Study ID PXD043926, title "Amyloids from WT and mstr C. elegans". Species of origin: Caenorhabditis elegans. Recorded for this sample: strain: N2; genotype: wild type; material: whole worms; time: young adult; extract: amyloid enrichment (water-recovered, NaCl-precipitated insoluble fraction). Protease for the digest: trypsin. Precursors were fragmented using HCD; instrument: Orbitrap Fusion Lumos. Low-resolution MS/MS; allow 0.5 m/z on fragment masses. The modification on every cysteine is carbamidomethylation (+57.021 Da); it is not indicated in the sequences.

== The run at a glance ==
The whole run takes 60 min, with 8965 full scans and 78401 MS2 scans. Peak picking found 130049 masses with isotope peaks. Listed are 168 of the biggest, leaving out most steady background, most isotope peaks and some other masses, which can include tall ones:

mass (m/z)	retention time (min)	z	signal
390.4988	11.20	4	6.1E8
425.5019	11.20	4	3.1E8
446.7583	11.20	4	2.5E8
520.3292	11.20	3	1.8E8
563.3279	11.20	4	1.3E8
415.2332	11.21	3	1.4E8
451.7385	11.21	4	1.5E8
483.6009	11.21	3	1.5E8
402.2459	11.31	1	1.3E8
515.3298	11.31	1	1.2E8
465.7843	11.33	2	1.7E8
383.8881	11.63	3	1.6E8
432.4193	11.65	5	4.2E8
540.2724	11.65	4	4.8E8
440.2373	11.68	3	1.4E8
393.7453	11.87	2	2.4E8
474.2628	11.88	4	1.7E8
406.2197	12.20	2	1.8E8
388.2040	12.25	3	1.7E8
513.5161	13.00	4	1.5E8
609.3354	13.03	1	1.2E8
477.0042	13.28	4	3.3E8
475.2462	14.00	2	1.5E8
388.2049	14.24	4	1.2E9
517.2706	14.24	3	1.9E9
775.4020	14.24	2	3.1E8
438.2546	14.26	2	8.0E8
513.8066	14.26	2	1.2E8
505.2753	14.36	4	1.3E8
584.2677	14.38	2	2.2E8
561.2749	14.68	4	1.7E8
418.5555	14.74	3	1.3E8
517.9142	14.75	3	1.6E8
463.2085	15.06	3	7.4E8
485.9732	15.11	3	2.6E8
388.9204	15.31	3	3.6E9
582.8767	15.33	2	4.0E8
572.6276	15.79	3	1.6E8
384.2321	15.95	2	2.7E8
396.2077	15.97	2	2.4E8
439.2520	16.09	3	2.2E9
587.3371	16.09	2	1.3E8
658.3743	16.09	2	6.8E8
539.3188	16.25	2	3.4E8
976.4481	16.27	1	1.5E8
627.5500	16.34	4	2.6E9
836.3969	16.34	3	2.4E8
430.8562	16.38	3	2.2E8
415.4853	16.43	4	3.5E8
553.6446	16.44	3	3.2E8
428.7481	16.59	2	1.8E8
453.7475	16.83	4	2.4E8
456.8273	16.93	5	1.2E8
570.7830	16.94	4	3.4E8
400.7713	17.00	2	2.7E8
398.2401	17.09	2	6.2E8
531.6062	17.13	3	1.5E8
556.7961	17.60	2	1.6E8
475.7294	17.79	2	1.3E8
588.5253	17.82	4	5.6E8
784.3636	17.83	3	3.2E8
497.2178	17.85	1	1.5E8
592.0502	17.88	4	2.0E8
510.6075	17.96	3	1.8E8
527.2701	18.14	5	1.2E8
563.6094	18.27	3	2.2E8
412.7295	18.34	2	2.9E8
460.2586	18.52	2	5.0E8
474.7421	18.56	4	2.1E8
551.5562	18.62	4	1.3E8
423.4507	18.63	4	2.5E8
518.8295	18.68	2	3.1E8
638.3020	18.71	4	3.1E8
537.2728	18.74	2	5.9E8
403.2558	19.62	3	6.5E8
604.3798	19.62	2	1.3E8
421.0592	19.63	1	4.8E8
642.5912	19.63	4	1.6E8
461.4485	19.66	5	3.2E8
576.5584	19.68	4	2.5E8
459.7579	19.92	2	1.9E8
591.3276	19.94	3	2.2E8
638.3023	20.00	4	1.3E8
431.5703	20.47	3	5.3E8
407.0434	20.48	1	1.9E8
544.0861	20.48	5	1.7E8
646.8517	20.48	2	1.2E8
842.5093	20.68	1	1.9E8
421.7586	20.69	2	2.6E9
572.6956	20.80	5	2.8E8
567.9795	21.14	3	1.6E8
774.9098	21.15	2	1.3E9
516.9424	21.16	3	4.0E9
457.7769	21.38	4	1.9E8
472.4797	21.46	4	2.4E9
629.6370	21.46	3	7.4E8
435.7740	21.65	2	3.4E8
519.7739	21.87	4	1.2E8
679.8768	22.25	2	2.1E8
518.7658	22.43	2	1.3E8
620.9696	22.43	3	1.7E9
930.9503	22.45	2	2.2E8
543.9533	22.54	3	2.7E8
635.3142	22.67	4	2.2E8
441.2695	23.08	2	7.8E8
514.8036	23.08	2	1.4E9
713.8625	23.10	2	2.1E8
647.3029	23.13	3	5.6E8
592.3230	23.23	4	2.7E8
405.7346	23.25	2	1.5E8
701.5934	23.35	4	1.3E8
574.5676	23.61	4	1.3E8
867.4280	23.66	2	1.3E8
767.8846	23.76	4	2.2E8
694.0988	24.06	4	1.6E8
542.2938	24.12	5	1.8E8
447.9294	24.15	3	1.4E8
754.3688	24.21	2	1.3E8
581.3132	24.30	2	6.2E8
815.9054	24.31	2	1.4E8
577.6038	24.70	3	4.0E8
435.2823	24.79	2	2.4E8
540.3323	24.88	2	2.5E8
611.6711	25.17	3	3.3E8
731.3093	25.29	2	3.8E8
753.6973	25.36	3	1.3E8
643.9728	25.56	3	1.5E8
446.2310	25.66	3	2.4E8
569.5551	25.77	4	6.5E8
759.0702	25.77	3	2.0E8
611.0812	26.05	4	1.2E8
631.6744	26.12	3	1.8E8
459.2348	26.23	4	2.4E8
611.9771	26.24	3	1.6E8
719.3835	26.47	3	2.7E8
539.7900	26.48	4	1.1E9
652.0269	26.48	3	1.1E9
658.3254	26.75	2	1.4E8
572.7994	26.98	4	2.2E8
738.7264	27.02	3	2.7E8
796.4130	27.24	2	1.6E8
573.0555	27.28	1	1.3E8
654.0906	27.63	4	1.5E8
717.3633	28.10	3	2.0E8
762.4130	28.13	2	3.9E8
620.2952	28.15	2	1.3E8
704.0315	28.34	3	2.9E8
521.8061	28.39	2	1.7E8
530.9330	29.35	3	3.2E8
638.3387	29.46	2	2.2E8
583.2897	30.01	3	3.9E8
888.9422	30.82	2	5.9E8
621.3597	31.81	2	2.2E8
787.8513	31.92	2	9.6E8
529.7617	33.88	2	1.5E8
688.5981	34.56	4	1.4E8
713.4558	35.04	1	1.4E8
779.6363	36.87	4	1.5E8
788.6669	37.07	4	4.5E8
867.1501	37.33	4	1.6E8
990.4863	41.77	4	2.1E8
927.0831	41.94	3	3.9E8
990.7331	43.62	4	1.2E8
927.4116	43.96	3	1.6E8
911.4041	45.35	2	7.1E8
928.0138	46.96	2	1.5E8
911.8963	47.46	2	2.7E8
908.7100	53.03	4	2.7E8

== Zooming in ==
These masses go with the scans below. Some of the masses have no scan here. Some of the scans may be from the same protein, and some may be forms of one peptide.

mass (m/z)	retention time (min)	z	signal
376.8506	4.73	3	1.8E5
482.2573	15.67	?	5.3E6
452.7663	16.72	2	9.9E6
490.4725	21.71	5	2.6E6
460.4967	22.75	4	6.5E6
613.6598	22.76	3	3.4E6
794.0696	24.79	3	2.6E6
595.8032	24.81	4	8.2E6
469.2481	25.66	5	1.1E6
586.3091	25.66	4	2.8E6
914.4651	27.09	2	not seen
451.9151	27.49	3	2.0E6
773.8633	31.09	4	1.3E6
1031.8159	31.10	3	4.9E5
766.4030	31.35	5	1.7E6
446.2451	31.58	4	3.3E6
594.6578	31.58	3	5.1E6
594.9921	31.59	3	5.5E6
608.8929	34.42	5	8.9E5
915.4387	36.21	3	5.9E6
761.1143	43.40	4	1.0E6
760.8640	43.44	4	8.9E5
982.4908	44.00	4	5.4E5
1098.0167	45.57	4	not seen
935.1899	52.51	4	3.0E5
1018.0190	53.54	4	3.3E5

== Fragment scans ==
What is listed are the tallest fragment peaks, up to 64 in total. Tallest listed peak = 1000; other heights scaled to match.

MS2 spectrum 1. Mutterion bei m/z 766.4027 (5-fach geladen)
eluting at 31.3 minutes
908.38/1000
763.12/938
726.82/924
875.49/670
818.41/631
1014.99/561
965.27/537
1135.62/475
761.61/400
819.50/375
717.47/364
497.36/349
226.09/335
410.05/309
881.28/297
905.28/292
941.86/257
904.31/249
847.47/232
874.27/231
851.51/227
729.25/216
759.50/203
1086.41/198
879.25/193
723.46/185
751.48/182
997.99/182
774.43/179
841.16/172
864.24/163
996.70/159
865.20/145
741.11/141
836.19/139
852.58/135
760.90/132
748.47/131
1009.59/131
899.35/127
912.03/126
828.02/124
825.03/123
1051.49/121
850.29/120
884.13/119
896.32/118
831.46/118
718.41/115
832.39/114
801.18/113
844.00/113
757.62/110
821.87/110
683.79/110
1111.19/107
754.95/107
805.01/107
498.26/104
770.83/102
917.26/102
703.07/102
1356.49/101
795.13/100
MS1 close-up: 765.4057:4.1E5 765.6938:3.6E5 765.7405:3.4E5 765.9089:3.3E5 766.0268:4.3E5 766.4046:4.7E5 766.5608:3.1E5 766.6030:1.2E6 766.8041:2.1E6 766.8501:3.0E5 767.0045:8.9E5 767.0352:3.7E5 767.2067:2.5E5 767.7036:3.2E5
Putative peptide: QAPQFTIPLRNLQVTENQPARFECAVTGYPRPK isolated at M+1 (confidence 75%)
Protein: Kettin homolog (ketn-1, V6CLP5), if the peptide is right
Matched peaks: 818.41 y7+ | 1014.99 y26+++ | 819.50 y7+ isotope | 717.47 y6+ | 497.36 y4+ | 226.09 y2-H2O+ | 410.05 y7++ | 774.43 y20+++ | 718.41 y6+ isotope | 1111.19 y19++ or b29+++ | 498.26 y4+ isotope

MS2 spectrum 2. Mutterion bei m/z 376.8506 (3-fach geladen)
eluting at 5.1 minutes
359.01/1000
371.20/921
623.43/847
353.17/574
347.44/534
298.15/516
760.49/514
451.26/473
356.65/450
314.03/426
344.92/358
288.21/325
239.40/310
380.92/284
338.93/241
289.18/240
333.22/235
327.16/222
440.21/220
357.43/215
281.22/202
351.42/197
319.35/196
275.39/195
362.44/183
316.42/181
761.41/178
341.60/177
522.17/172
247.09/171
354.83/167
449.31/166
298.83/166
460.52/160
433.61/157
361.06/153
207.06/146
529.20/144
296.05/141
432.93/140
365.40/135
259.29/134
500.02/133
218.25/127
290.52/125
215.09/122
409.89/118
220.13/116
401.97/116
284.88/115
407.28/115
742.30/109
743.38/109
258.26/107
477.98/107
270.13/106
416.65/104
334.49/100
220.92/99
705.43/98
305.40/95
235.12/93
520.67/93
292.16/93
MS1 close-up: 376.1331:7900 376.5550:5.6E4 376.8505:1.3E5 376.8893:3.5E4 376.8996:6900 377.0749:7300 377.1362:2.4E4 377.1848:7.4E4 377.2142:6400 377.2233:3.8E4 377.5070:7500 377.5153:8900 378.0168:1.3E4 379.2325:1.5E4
Putative peptide: ACHHTAYIR (confidence 99%)
Protein: V-type proton ATPase 116 kDa subunit a 2 (vha-5, G5EEK9)
Matched peaks: 371.20 prec-H2O+++ | 623.43 y5+ | 760.49 y6+ | 451.26 y3+ | 288.21 y2+ | 380.92 y6++ | 761.41 y6+ isotope | 449.31 y7++ | 529.20 y8++ | 477.98 b8++

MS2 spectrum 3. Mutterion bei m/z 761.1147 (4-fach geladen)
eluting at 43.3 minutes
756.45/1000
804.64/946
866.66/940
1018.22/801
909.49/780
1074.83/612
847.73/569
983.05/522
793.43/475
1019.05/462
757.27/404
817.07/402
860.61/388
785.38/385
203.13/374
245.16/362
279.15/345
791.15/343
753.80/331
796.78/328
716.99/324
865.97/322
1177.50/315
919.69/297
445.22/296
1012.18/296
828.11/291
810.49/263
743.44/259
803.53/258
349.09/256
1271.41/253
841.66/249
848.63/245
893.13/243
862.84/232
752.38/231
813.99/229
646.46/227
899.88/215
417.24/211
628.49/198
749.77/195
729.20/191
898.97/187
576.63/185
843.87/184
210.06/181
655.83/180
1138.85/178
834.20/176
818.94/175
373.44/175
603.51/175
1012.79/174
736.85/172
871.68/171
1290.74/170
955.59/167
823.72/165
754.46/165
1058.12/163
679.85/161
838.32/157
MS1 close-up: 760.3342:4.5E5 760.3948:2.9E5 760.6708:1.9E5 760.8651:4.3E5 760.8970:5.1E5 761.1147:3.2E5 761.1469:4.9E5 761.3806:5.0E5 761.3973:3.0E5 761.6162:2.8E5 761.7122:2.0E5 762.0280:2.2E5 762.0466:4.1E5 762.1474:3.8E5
Putative peptide: QGYIMATQIGQIMHGMEQDFDEKTLR isolated at M+1 (confidence 70%)
Protein: EF-hand domain-containing protein (pat-10, G5EF37), if the peptide is right
Matched peaks: 756.45 prec-H2O++++ | 1018.22 y17++ | 1074.83 y18++ | 793.43 y20+++ | 817.07 y21+++ | 860.61 y22+++ | 716.99 y18+++ | 445.22 b4-NH3+ | 743.44 y6-H2O+ | 803.53 y13++ | 349.09 b3+ | 646.46 y5+ | 1138.85 y19++ | 1058.12 b19-H2O++

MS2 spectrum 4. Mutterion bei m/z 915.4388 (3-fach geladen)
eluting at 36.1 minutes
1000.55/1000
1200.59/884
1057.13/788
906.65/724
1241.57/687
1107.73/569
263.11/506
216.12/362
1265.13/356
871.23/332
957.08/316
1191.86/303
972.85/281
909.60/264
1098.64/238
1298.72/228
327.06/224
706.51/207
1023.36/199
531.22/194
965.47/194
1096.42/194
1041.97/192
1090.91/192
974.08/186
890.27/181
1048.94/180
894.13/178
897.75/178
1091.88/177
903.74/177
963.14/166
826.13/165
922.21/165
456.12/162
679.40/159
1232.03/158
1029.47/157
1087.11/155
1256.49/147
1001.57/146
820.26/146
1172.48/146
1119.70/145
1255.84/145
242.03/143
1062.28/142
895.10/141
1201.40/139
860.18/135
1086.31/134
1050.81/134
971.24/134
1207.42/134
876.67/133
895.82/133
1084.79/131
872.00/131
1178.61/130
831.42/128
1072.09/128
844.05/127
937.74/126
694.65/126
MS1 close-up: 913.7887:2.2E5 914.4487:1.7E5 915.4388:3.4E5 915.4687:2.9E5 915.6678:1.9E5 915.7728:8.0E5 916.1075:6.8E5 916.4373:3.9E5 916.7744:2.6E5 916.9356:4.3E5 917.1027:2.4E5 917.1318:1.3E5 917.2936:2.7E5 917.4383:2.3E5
Putative peptide: NTEGETISTATLDIFQNDDFRQTK (confidence 99%)
Protein: Kettin homolog (ketn-1, V6CLP5)
Matched peaks: 1000.55 y17++ | 1200.59 y21++ | 1057.13 y18++ | 906.65 y15++ | 1107.73 y19++ | 216.12 b2+ | 1265.13 y22++ | 871.23 y14++ | 957.08 y16++ | 1298.72 y10+ | 327.06 b3-H2O+ | 706.51 y11++ | 1023.36 y8+ | 531.22 b5+ | 679.40 y5+ | 1172.48 y20++ | 844.05 y22+++

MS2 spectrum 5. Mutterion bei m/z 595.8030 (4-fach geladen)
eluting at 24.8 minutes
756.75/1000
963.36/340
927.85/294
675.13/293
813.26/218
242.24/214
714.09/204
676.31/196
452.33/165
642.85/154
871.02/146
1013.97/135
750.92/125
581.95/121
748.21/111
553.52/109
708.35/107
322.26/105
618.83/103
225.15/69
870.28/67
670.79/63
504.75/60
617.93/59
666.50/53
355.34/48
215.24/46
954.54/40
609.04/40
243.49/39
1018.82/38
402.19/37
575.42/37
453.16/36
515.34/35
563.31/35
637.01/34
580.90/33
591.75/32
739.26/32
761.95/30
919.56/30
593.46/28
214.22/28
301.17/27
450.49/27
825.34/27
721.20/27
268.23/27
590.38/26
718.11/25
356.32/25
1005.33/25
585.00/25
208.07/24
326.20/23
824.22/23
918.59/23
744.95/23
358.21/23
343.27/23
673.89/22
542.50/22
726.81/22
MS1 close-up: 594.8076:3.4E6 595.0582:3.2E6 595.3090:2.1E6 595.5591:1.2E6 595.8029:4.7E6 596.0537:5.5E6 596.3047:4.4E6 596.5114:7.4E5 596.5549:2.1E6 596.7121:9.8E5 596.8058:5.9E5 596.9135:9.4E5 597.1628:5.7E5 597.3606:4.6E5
Putative peptide: LQLTANDIYNESDKRAPEFR (confidence 99%)
Protein: Kettin homolog (ketn-1, V6CLP5)
Matched peaks: 756.75 y12++ or y19+++ | 963.36 y16++ | 927.85 y15++ | 675.13 y11++ | 813.26 y13++ | 242.24 b2+ | 714.09 y18+++ | 452.33 y7++ | 1013.97 y17++ | 553.52 y9++ | 322.26 y2+ | 618.83 y15+++ | 225.15 b2-NH3+ | 617.93 y10++ | 355.34 b3+ | 214.22 a2+

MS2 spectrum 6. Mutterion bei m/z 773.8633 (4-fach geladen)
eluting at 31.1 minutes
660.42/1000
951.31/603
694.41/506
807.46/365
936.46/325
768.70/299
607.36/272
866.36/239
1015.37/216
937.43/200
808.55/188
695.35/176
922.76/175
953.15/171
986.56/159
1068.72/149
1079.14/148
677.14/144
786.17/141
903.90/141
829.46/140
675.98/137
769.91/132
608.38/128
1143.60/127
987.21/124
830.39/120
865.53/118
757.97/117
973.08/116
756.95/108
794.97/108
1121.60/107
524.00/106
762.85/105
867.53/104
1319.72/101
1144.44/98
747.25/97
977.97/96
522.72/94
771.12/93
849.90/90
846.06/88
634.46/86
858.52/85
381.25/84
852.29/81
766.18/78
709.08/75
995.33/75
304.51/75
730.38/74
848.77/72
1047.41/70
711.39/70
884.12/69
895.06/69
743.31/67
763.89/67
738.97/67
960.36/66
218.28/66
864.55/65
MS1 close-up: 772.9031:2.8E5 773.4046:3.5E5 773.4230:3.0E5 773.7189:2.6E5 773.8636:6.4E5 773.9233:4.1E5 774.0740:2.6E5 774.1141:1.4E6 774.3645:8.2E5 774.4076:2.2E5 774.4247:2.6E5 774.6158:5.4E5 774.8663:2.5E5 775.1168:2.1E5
Putative peptide: IKWEDYREMVYGSADGAGQELSPEYAK (confidence 99%)
Protein: Reticulocalbin-3 (calu-1, G5EBH7)
Matched peaks: 951.31 b16++ or y25+++ | 694.41 y6+ | 807.46 y7+ | 936.46 y8+ | 607.36 y5+ | 1015.37 b18++ | 937.43 y8+ isotope | 808.55 y7+ isotope | 695.35 y6+ isotope | 922.76 b15++ | 986.56 b17++ | 1079.14 b19++ | 786.17 b12++ | 829.46 b13++ or b22+++ | 675.98 b10++ | 608.38 y5+ isotope | 1143.60 b20++ | 987.21 y19++ | 1121.60 y10+ | 762.85 b20+++ | 634.46 b16+++ | 381.25 y3+ | 304.51 y5++ | 1047.41 y9-NH3+ | 218.28 y2+

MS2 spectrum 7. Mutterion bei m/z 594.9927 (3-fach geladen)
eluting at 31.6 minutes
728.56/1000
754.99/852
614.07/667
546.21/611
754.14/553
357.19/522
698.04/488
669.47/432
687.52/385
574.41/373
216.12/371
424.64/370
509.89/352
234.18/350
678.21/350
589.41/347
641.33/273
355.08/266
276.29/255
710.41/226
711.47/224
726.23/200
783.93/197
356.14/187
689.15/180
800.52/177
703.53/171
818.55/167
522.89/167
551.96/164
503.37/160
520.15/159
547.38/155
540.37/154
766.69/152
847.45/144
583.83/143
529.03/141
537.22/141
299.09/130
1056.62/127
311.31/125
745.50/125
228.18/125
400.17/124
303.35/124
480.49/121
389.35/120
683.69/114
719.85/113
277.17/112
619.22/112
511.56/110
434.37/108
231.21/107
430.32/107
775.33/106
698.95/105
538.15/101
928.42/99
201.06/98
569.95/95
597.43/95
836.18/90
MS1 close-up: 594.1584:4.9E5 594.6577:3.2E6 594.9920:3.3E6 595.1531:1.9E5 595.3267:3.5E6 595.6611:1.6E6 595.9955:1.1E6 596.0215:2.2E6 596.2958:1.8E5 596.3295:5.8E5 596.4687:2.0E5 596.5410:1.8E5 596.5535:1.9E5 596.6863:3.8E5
Putative peptide: FKLNFDGLHYLTVSK isolated at M+1 (confidence 98%)
Protein: Kettin homolog (ketn-1, V6CLP5)
Matched peaks: 754.14 y13++ | 424.64 y7++ | 234.18 y2+ | 276.29 b2+ | 710.41 y6+ | 503.37 b4+ | 847.45 y7+ | 389.35 b3+ | 434.37 y4+ | 775.33 b13++

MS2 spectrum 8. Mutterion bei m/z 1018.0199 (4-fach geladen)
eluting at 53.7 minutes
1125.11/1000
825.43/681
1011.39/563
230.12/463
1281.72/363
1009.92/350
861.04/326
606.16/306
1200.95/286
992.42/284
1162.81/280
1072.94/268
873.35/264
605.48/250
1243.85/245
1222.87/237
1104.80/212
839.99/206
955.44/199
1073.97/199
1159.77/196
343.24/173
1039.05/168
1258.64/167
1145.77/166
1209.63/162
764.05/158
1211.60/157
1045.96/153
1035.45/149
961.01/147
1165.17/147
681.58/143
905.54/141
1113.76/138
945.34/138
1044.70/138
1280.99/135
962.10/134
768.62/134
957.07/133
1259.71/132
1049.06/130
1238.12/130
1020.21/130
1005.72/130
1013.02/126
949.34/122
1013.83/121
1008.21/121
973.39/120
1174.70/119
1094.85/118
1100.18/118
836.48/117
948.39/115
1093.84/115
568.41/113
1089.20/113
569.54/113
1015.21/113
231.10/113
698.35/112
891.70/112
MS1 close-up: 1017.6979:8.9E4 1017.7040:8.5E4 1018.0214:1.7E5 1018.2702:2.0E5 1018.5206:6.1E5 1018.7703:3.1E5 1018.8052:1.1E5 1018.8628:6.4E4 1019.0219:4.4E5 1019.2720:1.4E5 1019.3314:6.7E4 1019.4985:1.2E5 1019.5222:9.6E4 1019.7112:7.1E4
Putative peptide: TQLQNIGVLEGEFCRFETQVAPINDPYLKVEWFK (confidence 90%)
Protein: Kettin homolog (ketn-1, V6CLP5)
Matched peaks: 825.43 y13++ | 1011.39 b17++ | 230.12 b2+ | 1162.81 y19++ | 873.35 b15++ | 605.48 y9++ | 343.24 b3+ | 1209.63 y9+ | 1280.99 y32+++ | 836.48 y6+ | 1089.20 y18++ | 698.35 b6+

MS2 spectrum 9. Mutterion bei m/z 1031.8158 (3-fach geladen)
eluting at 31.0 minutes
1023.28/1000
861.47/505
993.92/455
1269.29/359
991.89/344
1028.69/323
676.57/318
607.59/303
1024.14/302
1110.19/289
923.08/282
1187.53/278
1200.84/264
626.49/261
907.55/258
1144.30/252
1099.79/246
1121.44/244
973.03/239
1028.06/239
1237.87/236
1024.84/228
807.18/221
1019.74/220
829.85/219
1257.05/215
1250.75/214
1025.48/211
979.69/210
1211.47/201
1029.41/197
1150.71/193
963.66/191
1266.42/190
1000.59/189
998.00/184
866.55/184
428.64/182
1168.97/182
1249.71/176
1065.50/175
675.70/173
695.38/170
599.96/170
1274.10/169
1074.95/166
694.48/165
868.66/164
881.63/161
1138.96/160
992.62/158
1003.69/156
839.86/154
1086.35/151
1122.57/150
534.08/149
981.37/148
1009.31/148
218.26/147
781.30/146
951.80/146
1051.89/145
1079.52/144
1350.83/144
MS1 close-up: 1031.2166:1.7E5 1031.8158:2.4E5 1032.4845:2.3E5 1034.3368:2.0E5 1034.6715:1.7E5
Putative peptide: IKWEDYREMVYGSADGAGQELSPEYAK isolated at M+1 (confidence 65%) / IKWEDYREMVYGSADGAGQ[+0.9840]ELSPEYAK (confidence 5%)
The extra dalton could be deamidation or an isotope peak.
Protein: Reticulocalbin-3 (calu-1, G5EBH7), if the peptide is right
Matched peaks (best match): 993.92 y26+++ | 607.59 y5+ | 626.49 b9++ | 1121.44 y10+ | 829.85 b13++ or b22+++ | 1211.47 y22++ | 1249.71 y12+ | 694.48 y6+ | 1122.57 y10+ isotope | 218.26 y2+ | 1051.89 y20++ | 1350.83 b10+

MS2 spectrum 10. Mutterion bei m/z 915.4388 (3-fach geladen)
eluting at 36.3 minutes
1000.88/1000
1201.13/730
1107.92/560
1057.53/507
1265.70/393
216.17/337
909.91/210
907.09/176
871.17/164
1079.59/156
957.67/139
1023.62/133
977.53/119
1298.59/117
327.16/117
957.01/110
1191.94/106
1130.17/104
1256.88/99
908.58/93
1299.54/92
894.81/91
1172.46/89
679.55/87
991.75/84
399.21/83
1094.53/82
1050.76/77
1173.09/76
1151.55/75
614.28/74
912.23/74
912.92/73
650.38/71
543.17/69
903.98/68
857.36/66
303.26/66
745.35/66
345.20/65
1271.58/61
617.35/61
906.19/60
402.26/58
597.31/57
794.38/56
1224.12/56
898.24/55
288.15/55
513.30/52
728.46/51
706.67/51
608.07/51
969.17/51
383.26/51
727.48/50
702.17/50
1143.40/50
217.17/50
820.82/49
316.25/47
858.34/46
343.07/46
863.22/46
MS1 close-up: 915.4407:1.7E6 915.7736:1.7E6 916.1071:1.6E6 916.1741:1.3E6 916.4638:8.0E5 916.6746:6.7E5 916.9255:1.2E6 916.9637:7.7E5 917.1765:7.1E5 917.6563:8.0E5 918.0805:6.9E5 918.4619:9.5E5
The same precursor as scan 4 and at about the same time. The peaks in common include scan 4's y8+, y10+, y11++, y14++, y16++, y17++, y19++ and y20++.
Putative peptide: NTEGETISTATLDIFQNDDFRQTK (confidence 99%)
Protein: Kettin homolog (ketn-1, V6CLP5)
Matched peaks: 1000.88 y17++ | 1107.92 y19++ | 216.17 b2+ | 871.17 y14++ | 1023.62 y8+ | 1298.59 y10+ | 327.16 b3-H2O+ | 957.01 y16++ | 1191.94 y21-H2O++ | 1299.54 y10+ isotope | 1172.46 y20++ | 679.55 y5+ | 991.75 y17-H2O++ | 1151.55 y9+ | 614.28 b6-H2O+ | 745.35 b7+ | 345.20 b3+ | 402.26 b4+ | 794.38 y6+ | 513.30 b5-H2O+ | 728.46 b7-NH3+ | 706.67 y11++ | 727.48 b7-H2O+ | 820.82 y13++

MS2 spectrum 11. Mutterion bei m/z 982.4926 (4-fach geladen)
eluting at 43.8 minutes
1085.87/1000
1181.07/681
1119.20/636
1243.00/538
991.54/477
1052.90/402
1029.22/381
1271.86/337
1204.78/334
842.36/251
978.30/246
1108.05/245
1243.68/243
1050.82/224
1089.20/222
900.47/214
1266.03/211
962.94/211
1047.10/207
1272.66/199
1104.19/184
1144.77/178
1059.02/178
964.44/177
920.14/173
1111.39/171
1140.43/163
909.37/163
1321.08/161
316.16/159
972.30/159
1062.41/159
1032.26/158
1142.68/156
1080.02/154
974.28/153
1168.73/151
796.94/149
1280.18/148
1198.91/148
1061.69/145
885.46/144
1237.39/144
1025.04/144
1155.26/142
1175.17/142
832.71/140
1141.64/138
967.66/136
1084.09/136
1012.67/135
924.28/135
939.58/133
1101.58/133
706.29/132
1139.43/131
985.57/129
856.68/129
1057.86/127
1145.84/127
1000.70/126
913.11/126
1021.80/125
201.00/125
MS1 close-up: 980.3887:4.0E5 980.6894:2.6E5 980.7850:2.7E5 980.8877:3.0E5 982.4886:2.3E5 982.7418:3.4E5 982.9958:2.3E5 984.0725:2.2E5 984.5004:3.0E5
Putative peptide: ISDAGEVVAIARNTEGETISTATLDIFQNDDFRQTK isolated at M+1 (confidence 65%)
Protein: Kettin homolog (ketn-1, V6CLP5), if the peptide is right
Matched peaks: 1085.87 y29+++ | 1181.07 y32+++ | 1243.00 y34+++ | 991.54 y26+++ | 1052.90 y28+++ | 1029.22 y27+++ | 1271.86 y35+++ | 842.36 b9+ | 1108.05 y19++ | 964.44 b19++ | 909.37 y7+ | 316.16 b3+ | 967.66 y25+++ | 1000.70 y17++ | 201.00 b2+

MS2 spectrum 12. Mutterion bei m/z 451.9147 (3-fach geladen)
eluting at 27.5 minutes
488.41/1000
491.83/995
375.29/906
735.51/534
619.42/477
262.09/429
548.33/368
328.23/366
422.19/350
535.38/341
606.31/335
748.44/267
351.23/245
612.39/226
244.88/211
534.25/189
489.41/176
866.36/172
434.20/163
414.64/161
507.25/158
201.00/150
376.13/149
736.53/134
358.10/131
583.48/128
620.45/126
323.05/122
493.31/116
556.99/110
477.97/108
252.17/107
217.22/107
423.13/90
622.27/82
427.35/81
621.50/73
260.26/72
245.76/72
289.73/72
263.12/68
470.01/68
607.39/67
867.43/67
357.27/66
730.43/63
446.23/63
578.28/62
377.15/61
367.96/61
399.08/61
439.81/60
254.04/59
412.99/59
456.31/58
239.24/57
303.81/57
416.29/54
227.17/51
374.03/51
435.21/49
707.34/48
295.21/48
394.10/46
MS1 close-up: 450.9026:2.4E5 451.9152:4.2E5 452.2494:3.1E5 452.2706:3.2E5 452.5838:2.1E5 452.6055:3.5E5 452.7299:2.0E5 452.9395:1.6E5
Putative peptide: GGHVAIAEMLLSR (confidence 99%)
Protein: Integrin-linked protein kinase homolog pat-4 (pat-4, Q9TZC4)
Matched peaks: 488.41 y4+ | 375.29 y3+ | 735.51 b8+ | 619.42 y5+ | 262.09 y2+ | 422.19 b5+ | 535.38 b6+ | 606.31 b7+ | 748.44 y6+ | 351.23 b4+ | 244.88 y4++ | 489.41 y4+ isotope | 866.36 b9+ | 434.20 b9++ | 376.13 y3+ isotope | 736.53 b8+ isotope | 493.31 y9-H2O++ | 252.17 b3+ | 423.13 b5+ isotope | 607.39 b7+ isotope | 867.43 b9+ isotope | 357.27 y3-H2O+ | 730.43 y6-H2O+ | 303.81 b7++

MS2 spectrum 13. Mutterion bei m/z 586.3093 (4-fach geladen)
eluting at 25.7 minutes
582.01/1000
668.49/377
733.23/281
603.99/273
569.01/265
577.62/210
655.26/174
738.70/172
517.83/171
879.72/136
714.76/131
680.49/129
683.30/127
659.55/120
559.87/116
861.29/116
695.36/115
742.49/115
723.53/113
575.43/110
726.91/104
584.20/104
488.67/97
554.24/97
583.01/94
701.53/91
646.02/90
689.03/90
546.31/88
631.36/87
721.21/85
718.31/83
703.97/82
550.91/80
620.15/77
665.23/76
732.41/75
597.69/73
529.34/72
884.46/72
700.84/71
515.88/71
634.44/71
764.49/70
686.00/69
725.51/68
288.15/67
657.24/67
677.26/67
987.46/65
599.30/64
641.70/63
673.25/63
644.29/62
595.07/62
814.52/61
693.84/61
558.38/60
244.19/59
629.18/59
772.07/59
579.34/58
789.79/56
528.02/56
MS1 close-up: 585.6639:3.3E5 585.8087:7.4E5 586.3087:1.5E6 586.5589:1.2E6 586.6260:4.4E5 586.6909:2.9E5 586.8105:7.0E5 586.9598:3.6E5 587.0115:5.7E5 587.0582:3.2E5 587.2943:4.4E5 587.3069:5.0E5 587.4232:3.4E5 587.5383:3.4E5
Putative peptide: EAFRLFDKEGN[+0.9840]GYISRPTLK (confidence 98%)
Protein: EF-hand domain-containing protein (pat-10, G5EF37)
Matched peaks: 582.01 prec-H2O++++ | 668.49 y12++ | 603.99 y11++ | 569.01 b9++ | 655.26 b11++ | 738.70 y19+++ | 517.83 y9++ | 683.30 b12++ or y6-H2O+ | 695.36 b18+++ | 723.53 y13-H2O++ | 575.43 y10++ | 701.53 y6+ | 646.02 b11-H2O++ | 764.49 b6+ | 599.30 b5-H2O+ | 814.52 y7+

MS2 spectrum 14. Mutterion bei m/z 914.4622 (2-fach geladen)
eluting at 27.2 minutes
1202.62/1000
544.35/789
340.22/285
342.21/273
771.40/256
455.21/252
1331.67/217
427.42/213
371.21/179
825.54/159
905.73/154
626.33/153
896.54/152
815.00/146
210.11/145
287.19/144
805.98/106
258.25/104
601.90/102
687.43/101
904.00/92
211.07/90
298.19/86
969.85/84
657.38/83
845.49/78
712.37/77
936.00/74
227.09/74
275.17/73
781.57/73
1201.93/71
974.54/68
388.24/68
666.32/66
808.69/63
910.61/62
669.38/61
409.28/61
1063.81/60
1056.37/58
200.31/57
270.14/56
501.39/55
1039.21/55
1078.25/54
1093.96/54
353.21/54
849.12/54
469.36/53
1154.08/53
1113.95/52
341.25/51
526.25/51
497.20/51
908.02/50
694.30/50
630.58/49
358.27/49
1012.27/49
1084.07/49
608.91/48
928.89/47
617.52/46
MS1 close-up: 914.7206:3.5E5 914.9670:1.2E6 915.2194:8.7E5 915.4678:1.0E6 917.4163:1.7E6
Putative peptide: AQSPIEPMESQELIQK (confidence 99%)
Protein: Kettin homolog (ketn-1, V6CLP5)
Matched peaks: 1202.62 y10+ | 544.35 y9-H2O++ | 771.40 y13++ | 1331.67 y11+ | 371.21 y3-NH3+ | 905.73 prec-H2O++ | 626.33 b6+ | 815.00 y14++ | 287.19 b3+ | 805.98 y14-H2O++ | 258.25 y2-NH3+ | 601.90 y10++ | 657.38 y11-H2O++ | 845.49 y7+ | 275.17 y2+ | 974.54 y8+ | 388.24 y3+ | 666.32 y11++ | 200.31 b2+ | 270.14 b3-NH3+ | 501.39 y4+ | 469.36 a5+ | 497.20 b5+ | 630.58 y5+

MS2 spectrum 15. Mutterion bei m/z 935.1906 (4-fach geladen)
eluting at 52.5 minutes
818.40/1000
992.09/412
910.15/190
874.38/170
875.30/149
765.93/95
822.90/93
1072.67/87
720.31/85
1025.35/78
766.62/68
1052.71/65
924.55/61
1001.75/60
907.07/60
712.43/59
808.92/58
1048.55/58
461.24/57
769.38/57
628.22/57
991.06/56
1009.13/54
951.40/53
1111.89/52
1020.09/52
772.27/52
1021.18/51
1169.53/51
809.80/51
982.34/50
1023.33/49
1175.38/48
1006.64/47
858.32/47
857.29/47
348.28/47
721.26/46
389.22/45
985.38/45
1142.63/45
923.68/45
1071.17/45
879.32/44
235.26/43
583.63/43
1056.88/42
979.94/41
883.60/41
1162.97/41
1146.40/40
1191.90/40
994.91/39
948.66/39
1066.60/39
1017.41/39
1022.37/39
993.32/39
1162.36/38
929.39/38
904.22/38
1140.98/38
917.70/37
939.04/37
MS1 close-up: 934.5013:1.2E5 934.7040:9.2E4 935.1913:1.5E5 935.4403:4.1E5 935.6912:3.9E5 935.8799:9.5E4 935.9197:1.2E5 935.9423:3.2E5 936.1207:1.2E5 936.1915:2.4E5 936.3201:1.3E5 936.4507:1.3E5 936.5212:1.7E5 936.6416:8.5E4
Putative peptide: FRSTLDFGFACLDLLYALPDDTGEYHCVATNR (confidence 90%)
Protein: Kettin homolog (ketn-1, V6CLP5)
Matched peaks: 910.15 y16++ | 874.38 y15++ | 765.93 b13++ | 720.31 y6+ or b6+ | 1052.71 b18++ | 924.55 b8+ | 461.24 y4+ | 857.29 y7+ | 1142.63 b10+

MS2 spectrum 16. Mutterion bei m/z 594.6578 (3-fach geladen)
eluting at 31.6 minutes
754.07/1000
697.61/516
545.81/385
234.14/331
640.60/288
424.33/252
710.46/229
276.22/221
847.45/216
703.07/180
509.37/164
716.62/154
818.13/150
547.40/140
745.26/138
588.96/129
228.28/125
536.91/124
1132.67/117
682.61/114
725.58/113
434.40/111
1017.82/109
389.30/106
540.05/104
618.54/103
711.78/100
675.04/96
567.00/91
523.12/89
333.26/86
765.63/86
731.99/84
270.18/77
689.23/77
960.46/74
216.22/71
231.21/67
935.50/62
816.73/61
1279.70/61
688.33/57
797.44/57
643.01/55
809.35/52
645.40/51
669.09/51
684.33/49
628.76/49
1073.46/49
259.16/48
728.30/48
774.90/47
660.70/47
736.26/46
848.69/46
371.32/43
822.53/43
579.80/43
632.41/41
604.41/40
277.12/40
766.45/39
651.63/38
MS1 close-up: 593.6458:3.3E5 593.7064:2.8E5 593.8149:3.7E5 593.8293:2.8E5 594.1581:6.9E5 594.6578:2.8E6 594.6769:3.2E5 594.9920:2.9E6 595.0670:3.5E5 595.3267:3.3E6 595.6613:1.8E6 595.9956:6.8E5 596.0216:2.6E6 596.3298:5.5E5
Putative peptide: FKLNFDGLHYLTVSK (confidence 99%)
Protein: Kettin homolog (ketn-1, V6CLP5)
Matched peaks: 754.07 y13++ | 697.61 y12++ | 545.81 y14+++ | 234.14 y2+ | 640.60 y11++ | 424.33 y7++ | 710.46 y6+ | 276.22 b2+ | 847.45 y7+ | 509.37 y9++ | 716.62 b12-H2O++ | 818.13 y14++ | 547.40 y5+ | 588.96 prec-H2O+++ | 536.91 b9++ | 1132.67 y10+ | 725.58 b12++ | 434.40 y4+ | 389.30 b3+ | 618.54 b10++ | 675.04 b11++ | 567.00 y10++ | 333.26 y3+ | 960.46 y8+ | 216.22 y2-H2O+ | 935.50 b8+ | 1279.70 y11+ | 259.16 b2-NH3+ | 774.90 b13++ | 371.32 b3-H2O+ | 822.53 b7+ | 632.41 b5-H2O+

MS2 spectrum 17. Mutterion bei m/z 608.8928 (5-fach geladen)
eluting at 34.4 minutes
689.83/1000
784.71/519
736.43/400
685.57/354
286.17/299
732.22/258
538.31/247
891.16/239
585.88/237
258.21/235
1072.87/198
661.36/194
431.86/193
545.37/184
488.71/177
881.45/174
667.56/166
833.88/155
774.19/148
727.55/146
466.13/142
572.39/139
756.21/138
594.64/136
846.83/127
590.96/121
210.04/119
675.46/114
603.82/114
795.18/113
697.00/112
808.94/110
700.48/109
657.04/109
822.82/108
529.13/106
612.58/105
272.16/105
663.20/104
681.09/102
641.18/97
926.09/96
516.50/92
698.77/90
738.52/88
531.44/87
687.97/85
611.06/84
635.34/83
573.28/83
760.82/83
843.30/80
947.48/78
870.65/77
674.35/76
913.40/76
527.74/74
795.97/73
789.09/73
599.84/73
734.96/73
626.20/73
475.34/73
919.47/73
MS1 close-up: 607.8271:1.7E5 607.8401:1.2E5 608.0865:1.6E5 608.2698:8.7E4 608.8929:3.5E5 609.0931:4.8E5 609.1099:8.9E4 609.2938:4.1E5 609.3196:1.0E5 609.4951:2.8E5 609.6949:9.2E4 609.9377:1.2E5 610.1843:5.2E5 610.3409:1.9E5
Putative peptide: VWLDDHEHDLNVGDDHAFSLLHWAAK (confidence 99%)
Protein: Integrin-linked protein kinase homolog pat-4 (pat-4, Q9TZC4)
Matched peaks: 784.71 y14++ | 286.17 b2+ | 891.16 y16++ | 258.21 a2+ | 833.88 y15++ | 572.39 y10++ | 756.21 y13++ | 272.16 y3-NH3+ | 687.97 b11++ | 843.30 y22+++ | 947.48 y17++ | 475.34 y4+ | 919.47 y24+++

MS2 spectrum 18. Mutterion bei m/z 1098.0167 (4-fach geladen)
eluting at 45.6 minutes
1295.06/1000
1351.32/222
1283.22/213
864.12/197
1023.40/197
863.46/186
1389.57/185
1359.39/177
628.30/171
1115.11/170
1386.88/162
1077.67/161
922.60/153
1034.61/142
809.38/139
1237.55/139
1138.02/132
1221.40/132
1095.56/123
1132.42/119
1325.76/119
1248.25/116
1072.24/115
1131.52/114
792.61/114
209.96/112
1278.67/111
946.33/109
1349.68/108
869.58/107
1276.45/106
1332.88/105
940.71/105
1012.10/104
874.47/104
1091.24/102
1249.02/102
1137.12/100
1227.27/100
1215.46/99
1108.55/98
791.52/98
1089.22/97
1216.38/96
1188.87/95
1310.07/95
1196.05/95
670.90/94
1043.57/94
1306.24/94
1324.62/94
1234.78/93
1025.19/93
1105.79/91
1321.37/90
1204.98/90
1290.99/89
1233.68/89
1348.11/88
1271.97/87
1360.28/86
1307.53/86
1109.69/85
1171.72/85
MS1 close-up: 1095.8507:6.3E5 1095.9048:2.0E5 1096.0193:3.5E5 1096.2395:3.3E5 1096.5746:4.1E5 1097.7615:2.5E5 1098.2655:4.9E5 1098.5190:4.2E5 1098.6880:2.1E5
Putative peptide: no confident match

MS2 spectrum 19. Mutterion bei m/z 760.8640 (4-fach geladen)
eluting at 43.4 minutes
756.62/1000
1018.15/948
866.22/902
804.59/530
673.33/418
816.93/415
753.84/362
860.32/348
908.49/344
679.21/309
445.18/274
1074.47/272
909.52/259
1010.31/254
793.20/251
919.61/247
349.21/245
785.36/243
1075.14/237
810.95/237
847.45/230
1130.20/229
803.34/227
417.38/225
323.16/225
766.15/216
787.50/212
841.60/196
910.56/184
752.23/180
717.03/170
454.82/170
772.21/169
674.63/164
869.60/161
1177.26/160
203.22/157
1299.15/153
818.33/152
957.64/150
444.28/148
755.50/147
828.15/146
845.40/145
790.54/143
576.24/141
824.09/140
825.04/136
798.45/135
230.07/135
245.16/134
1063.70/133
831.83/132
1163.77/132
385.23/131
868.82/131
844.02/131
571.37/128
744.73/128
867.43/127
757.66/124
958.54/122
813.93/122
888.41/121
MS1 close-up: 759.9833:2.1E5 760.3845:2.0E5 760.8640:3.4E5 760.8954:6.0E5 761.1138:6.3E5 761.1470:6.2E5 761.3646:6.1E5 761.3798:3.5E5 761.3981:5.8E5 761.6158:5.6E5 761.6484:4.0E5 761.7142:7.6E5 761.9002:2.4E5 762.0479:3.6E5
Putative peptide: QGYIMATQIGQIMHGMEQDFDEKTLR (confidence 90%)
Protein: EF-hand domain-containing protein (pat-10, G5EF37)
Matched peaks: 756.62 prec-H2O++++ | 1018.15 y17++ | 816.93 y21+++ | 908.49 y7+ | 679.21 y17+++ | 445.18 b4-NH3+ | 1074.47 y18++ | 349.21 b3+ | 803.34 y13++ | 717.03 y18+++ | 454.82 y7++ | 444.28 b4-H2O+ | 576.24 b5-NH3+ or y9++ | 1063.70 b10+ | 868.82 y14++

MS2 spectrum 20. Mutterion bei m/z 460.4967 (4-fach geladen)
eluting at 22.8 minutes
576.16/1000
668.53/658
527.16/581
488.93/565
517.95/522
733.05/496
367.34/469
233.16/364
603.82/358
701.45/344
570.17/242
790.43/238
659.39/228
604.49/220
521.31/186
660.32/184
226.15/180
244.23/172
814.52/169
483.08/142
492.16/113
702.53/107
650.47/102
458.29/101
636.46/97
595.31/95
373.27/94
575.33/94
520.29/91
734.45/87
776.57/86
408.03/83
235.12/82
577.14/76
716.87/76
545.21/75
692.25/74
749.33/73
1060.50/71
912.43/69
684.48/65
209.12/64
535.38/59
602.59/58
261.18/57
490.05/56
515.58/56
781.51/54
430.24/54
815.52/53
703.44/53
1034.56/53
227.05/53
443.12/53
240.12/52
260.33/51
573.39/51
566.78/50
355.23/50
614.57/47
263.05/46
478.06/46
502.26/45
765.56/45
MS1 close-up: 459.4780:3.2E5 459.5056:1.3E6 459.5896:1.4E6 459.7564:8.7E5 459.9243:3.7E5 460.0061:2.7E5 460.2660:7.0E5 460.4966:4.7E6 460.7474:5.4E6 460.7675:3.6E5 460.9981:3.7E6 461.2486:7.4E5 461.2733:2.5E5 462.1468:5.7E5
Against scan 13, this peptide measures about 503.25 Da lighter. The peaks in common include that scan's y6+, y7+, y9++, y10++, y11++ and y12++. Moved by the same mass: scan 13's b6+ to 261.18 (b2+ here).
Putative peptide: LFDKEGN[+0.9840]GYISRPTLK (confidence 98%)
Protein: EF-hand domain-containing protein (pat-10, G5EF37)
Matched peaks: 576.16 y15+++ | 668.53 y12++ | 527.16 y14+++ | 488.93 y13+++ | 517.95 y9++ | 233.16 a2+ | 603.82 y11++ | 701.45 y6+ | 570.17 b10++ or y15-H2O+++ | 659.39 y12-H2O++ | 814.52 y7+ | 702.53 y6+ isotope | 458.29 y4+ | 575.33 y10++ | 408.03 y7++ | 684.48 y6-NH3+ | 261.18 b2+ | 815.52 y7+ isotope | 1034.56 y9+ | 260.33 y2+ | 614.57 y5+

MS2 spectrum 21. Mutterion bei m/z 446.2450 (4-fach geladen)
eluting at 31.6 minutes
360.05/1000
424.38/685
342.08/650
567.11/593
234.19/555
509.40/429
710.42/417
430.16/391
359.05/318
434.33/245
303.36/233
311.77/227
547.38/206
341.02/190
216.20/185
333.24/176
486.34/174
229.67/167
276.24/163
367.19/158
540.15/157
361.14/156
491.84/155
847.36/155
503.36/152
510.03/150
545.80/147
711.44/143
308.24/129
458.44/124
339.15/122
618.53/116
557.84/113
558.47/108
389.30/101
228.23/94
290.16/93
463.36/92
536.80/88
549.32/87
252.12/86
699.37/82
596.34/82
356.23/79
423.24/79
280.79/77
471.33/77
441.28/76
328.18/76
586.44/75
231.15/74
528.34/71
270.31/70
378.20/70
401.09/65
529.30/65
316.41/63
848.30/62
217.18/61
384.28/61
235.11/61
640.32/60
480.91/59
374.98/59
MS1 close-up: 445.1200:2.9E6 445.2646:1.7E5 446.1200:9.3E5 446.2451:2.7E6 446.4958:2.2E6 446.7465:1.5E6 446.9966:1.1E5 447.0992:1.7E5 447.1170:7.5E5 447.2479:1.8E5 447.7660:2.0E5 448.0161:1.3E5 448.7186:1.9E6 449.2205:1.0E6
Same neutral mass as scan 16, in a different charge state and at about the same time. The peaks in common include scan 16's y4+, y5+, y6+, y7+, y7++, y9++, y10++ and y11++.
Putative peptide: FKLNFDGLHYLTVSK (confidence 99%)
Protein: Kettin homolog (ketn-1, V6CLP5)
Matched peaks: 424.38 y7++ | 567.11 y10++ | 234.19 y2+ | 509.40 y9++ | 710.42 y6+ | 434.33 y4+ | 547.38 y5+ | 216.20 y2-H2O+ | 333.24 y3+ | 486.34 b4-NH3+ | 276.24 b2+ | 847.36 y7+ | 503.36 b4+ | 711.44 y6+ isotope | 618.53 b10++ | 389.30 b3+ | 536.80 b9++ | 252.12 b4++ | 848.30 y7+ isotope | 640.32 y11++ | 480.91 y8++

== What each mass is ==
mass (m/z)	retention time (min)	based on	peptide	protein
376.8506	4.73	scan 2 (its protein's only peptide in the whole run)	ACHHTAYIR	vha-5 (rests on one peptide)
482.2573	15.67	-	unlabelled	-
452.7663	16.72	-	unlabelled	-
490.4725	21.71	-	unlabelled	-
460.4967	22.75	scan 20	LFDKEGN[+0.9840]GYISRPTLK	pat-10
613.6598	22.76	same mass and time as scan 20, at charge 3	LFDKEGN[+0.9840]GYISRPTLK	pat-10
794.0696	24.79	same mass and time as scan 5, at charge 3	LQLTANDIYNESDKRAPEFR	ketn-1
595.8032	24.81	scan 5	LQLTANDIYNESDKRAPEFR	ketn-1
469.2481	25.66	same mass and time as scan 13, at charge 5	EAFRLFDKEGN[+0.9840]GYISRPTLK	pat-10
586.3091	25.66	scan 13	EAFRLFDKEGN[+0.9840]GYISRPTLK	pat-10
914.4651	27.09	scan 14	AQSPIEPMESQELIQK	ketn-1
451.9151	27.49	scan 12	GGHVAIAEMLLSR	pat-4
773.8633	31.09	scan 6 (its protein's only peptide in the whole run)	IKWEDYREMVYGSADGAGQELSPEYAK	calu-1 (rests on one peptide)
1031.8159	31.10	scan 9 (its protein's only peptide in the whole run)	IKWEDYREMVYGSADGAGQELSPEYAK isolated at M+1 (uncertain)	calu-1, if the peptide is right (rests on one peptide)
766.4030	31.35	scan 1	QAPQFTIPLRNLQVTENQPARFECAVTGYPRPK isolated at M+1 (uncertain)	ketn-1, if the peptide is right
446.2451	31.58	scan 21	FKLNFDGLHYLTVSK	ketn-1
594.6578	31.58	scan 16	FKLNFDGLHYLTVSK	ketn-1
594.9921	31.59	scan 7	FKLNFDGLHYLTVSK isolated at M+1	ketn-1
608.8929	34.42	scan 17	VWLDDHEHDLNVGDDHAFSLLHWAAK	pat-4
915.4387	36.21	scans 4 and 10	NTEGETISTATLDIFQNDDFRQTK	ketn-1
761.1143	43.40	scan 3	QGYIMATQIGQIMHGMEQDFDEKTLR isolated at M+1 (uncertain)	pat-10, if the peptide is right
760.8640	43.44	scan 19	QGYIMATQIGQIMHGMEQDFDEKTLR	pat-10
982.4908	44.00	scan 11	ISDAGEVVAIARNTEGETISTATLDIFQNDDFRQTK isolated at M+1 (uncertain)	ketn-1, if the peptide is right
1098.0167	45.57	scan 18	unlabelled	-
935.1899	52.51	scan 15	FRSTLDFGFACLDLLYALPDDTGEYHCVATNR	ketn-1
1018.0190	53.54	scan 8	TQLQNIGVLEGEFCRFETQVAPINDPYLKVEWFK	ketn-1

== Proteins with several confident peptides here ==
- Scans 4, 5, 7, 8, 10, 14, 15, 16 and 21: 6 peptides of Kettin homolog (ketn-1, V6CLP5). These scans cover residues 3946-3999, 4010-4041, 4144-4158, 4173-4196 and 4244-4259 of its 4963 residues. Scans 1 and 11 may belong here too.
- Scans 12 and 17: 2 peptides of Integrin-linked protein kinase homolog pat-4 (pat-4, Q9TZC4). These scans cover residues 35-73 of its 466 residues.
- Scans 13, 19 and 20: 3 peptides of EF-hand domain-containing protein (pat-10, G5EF37). These scans cover residues 32-57 and 98-117 of its 161 residues. Scan 3 may belong here too.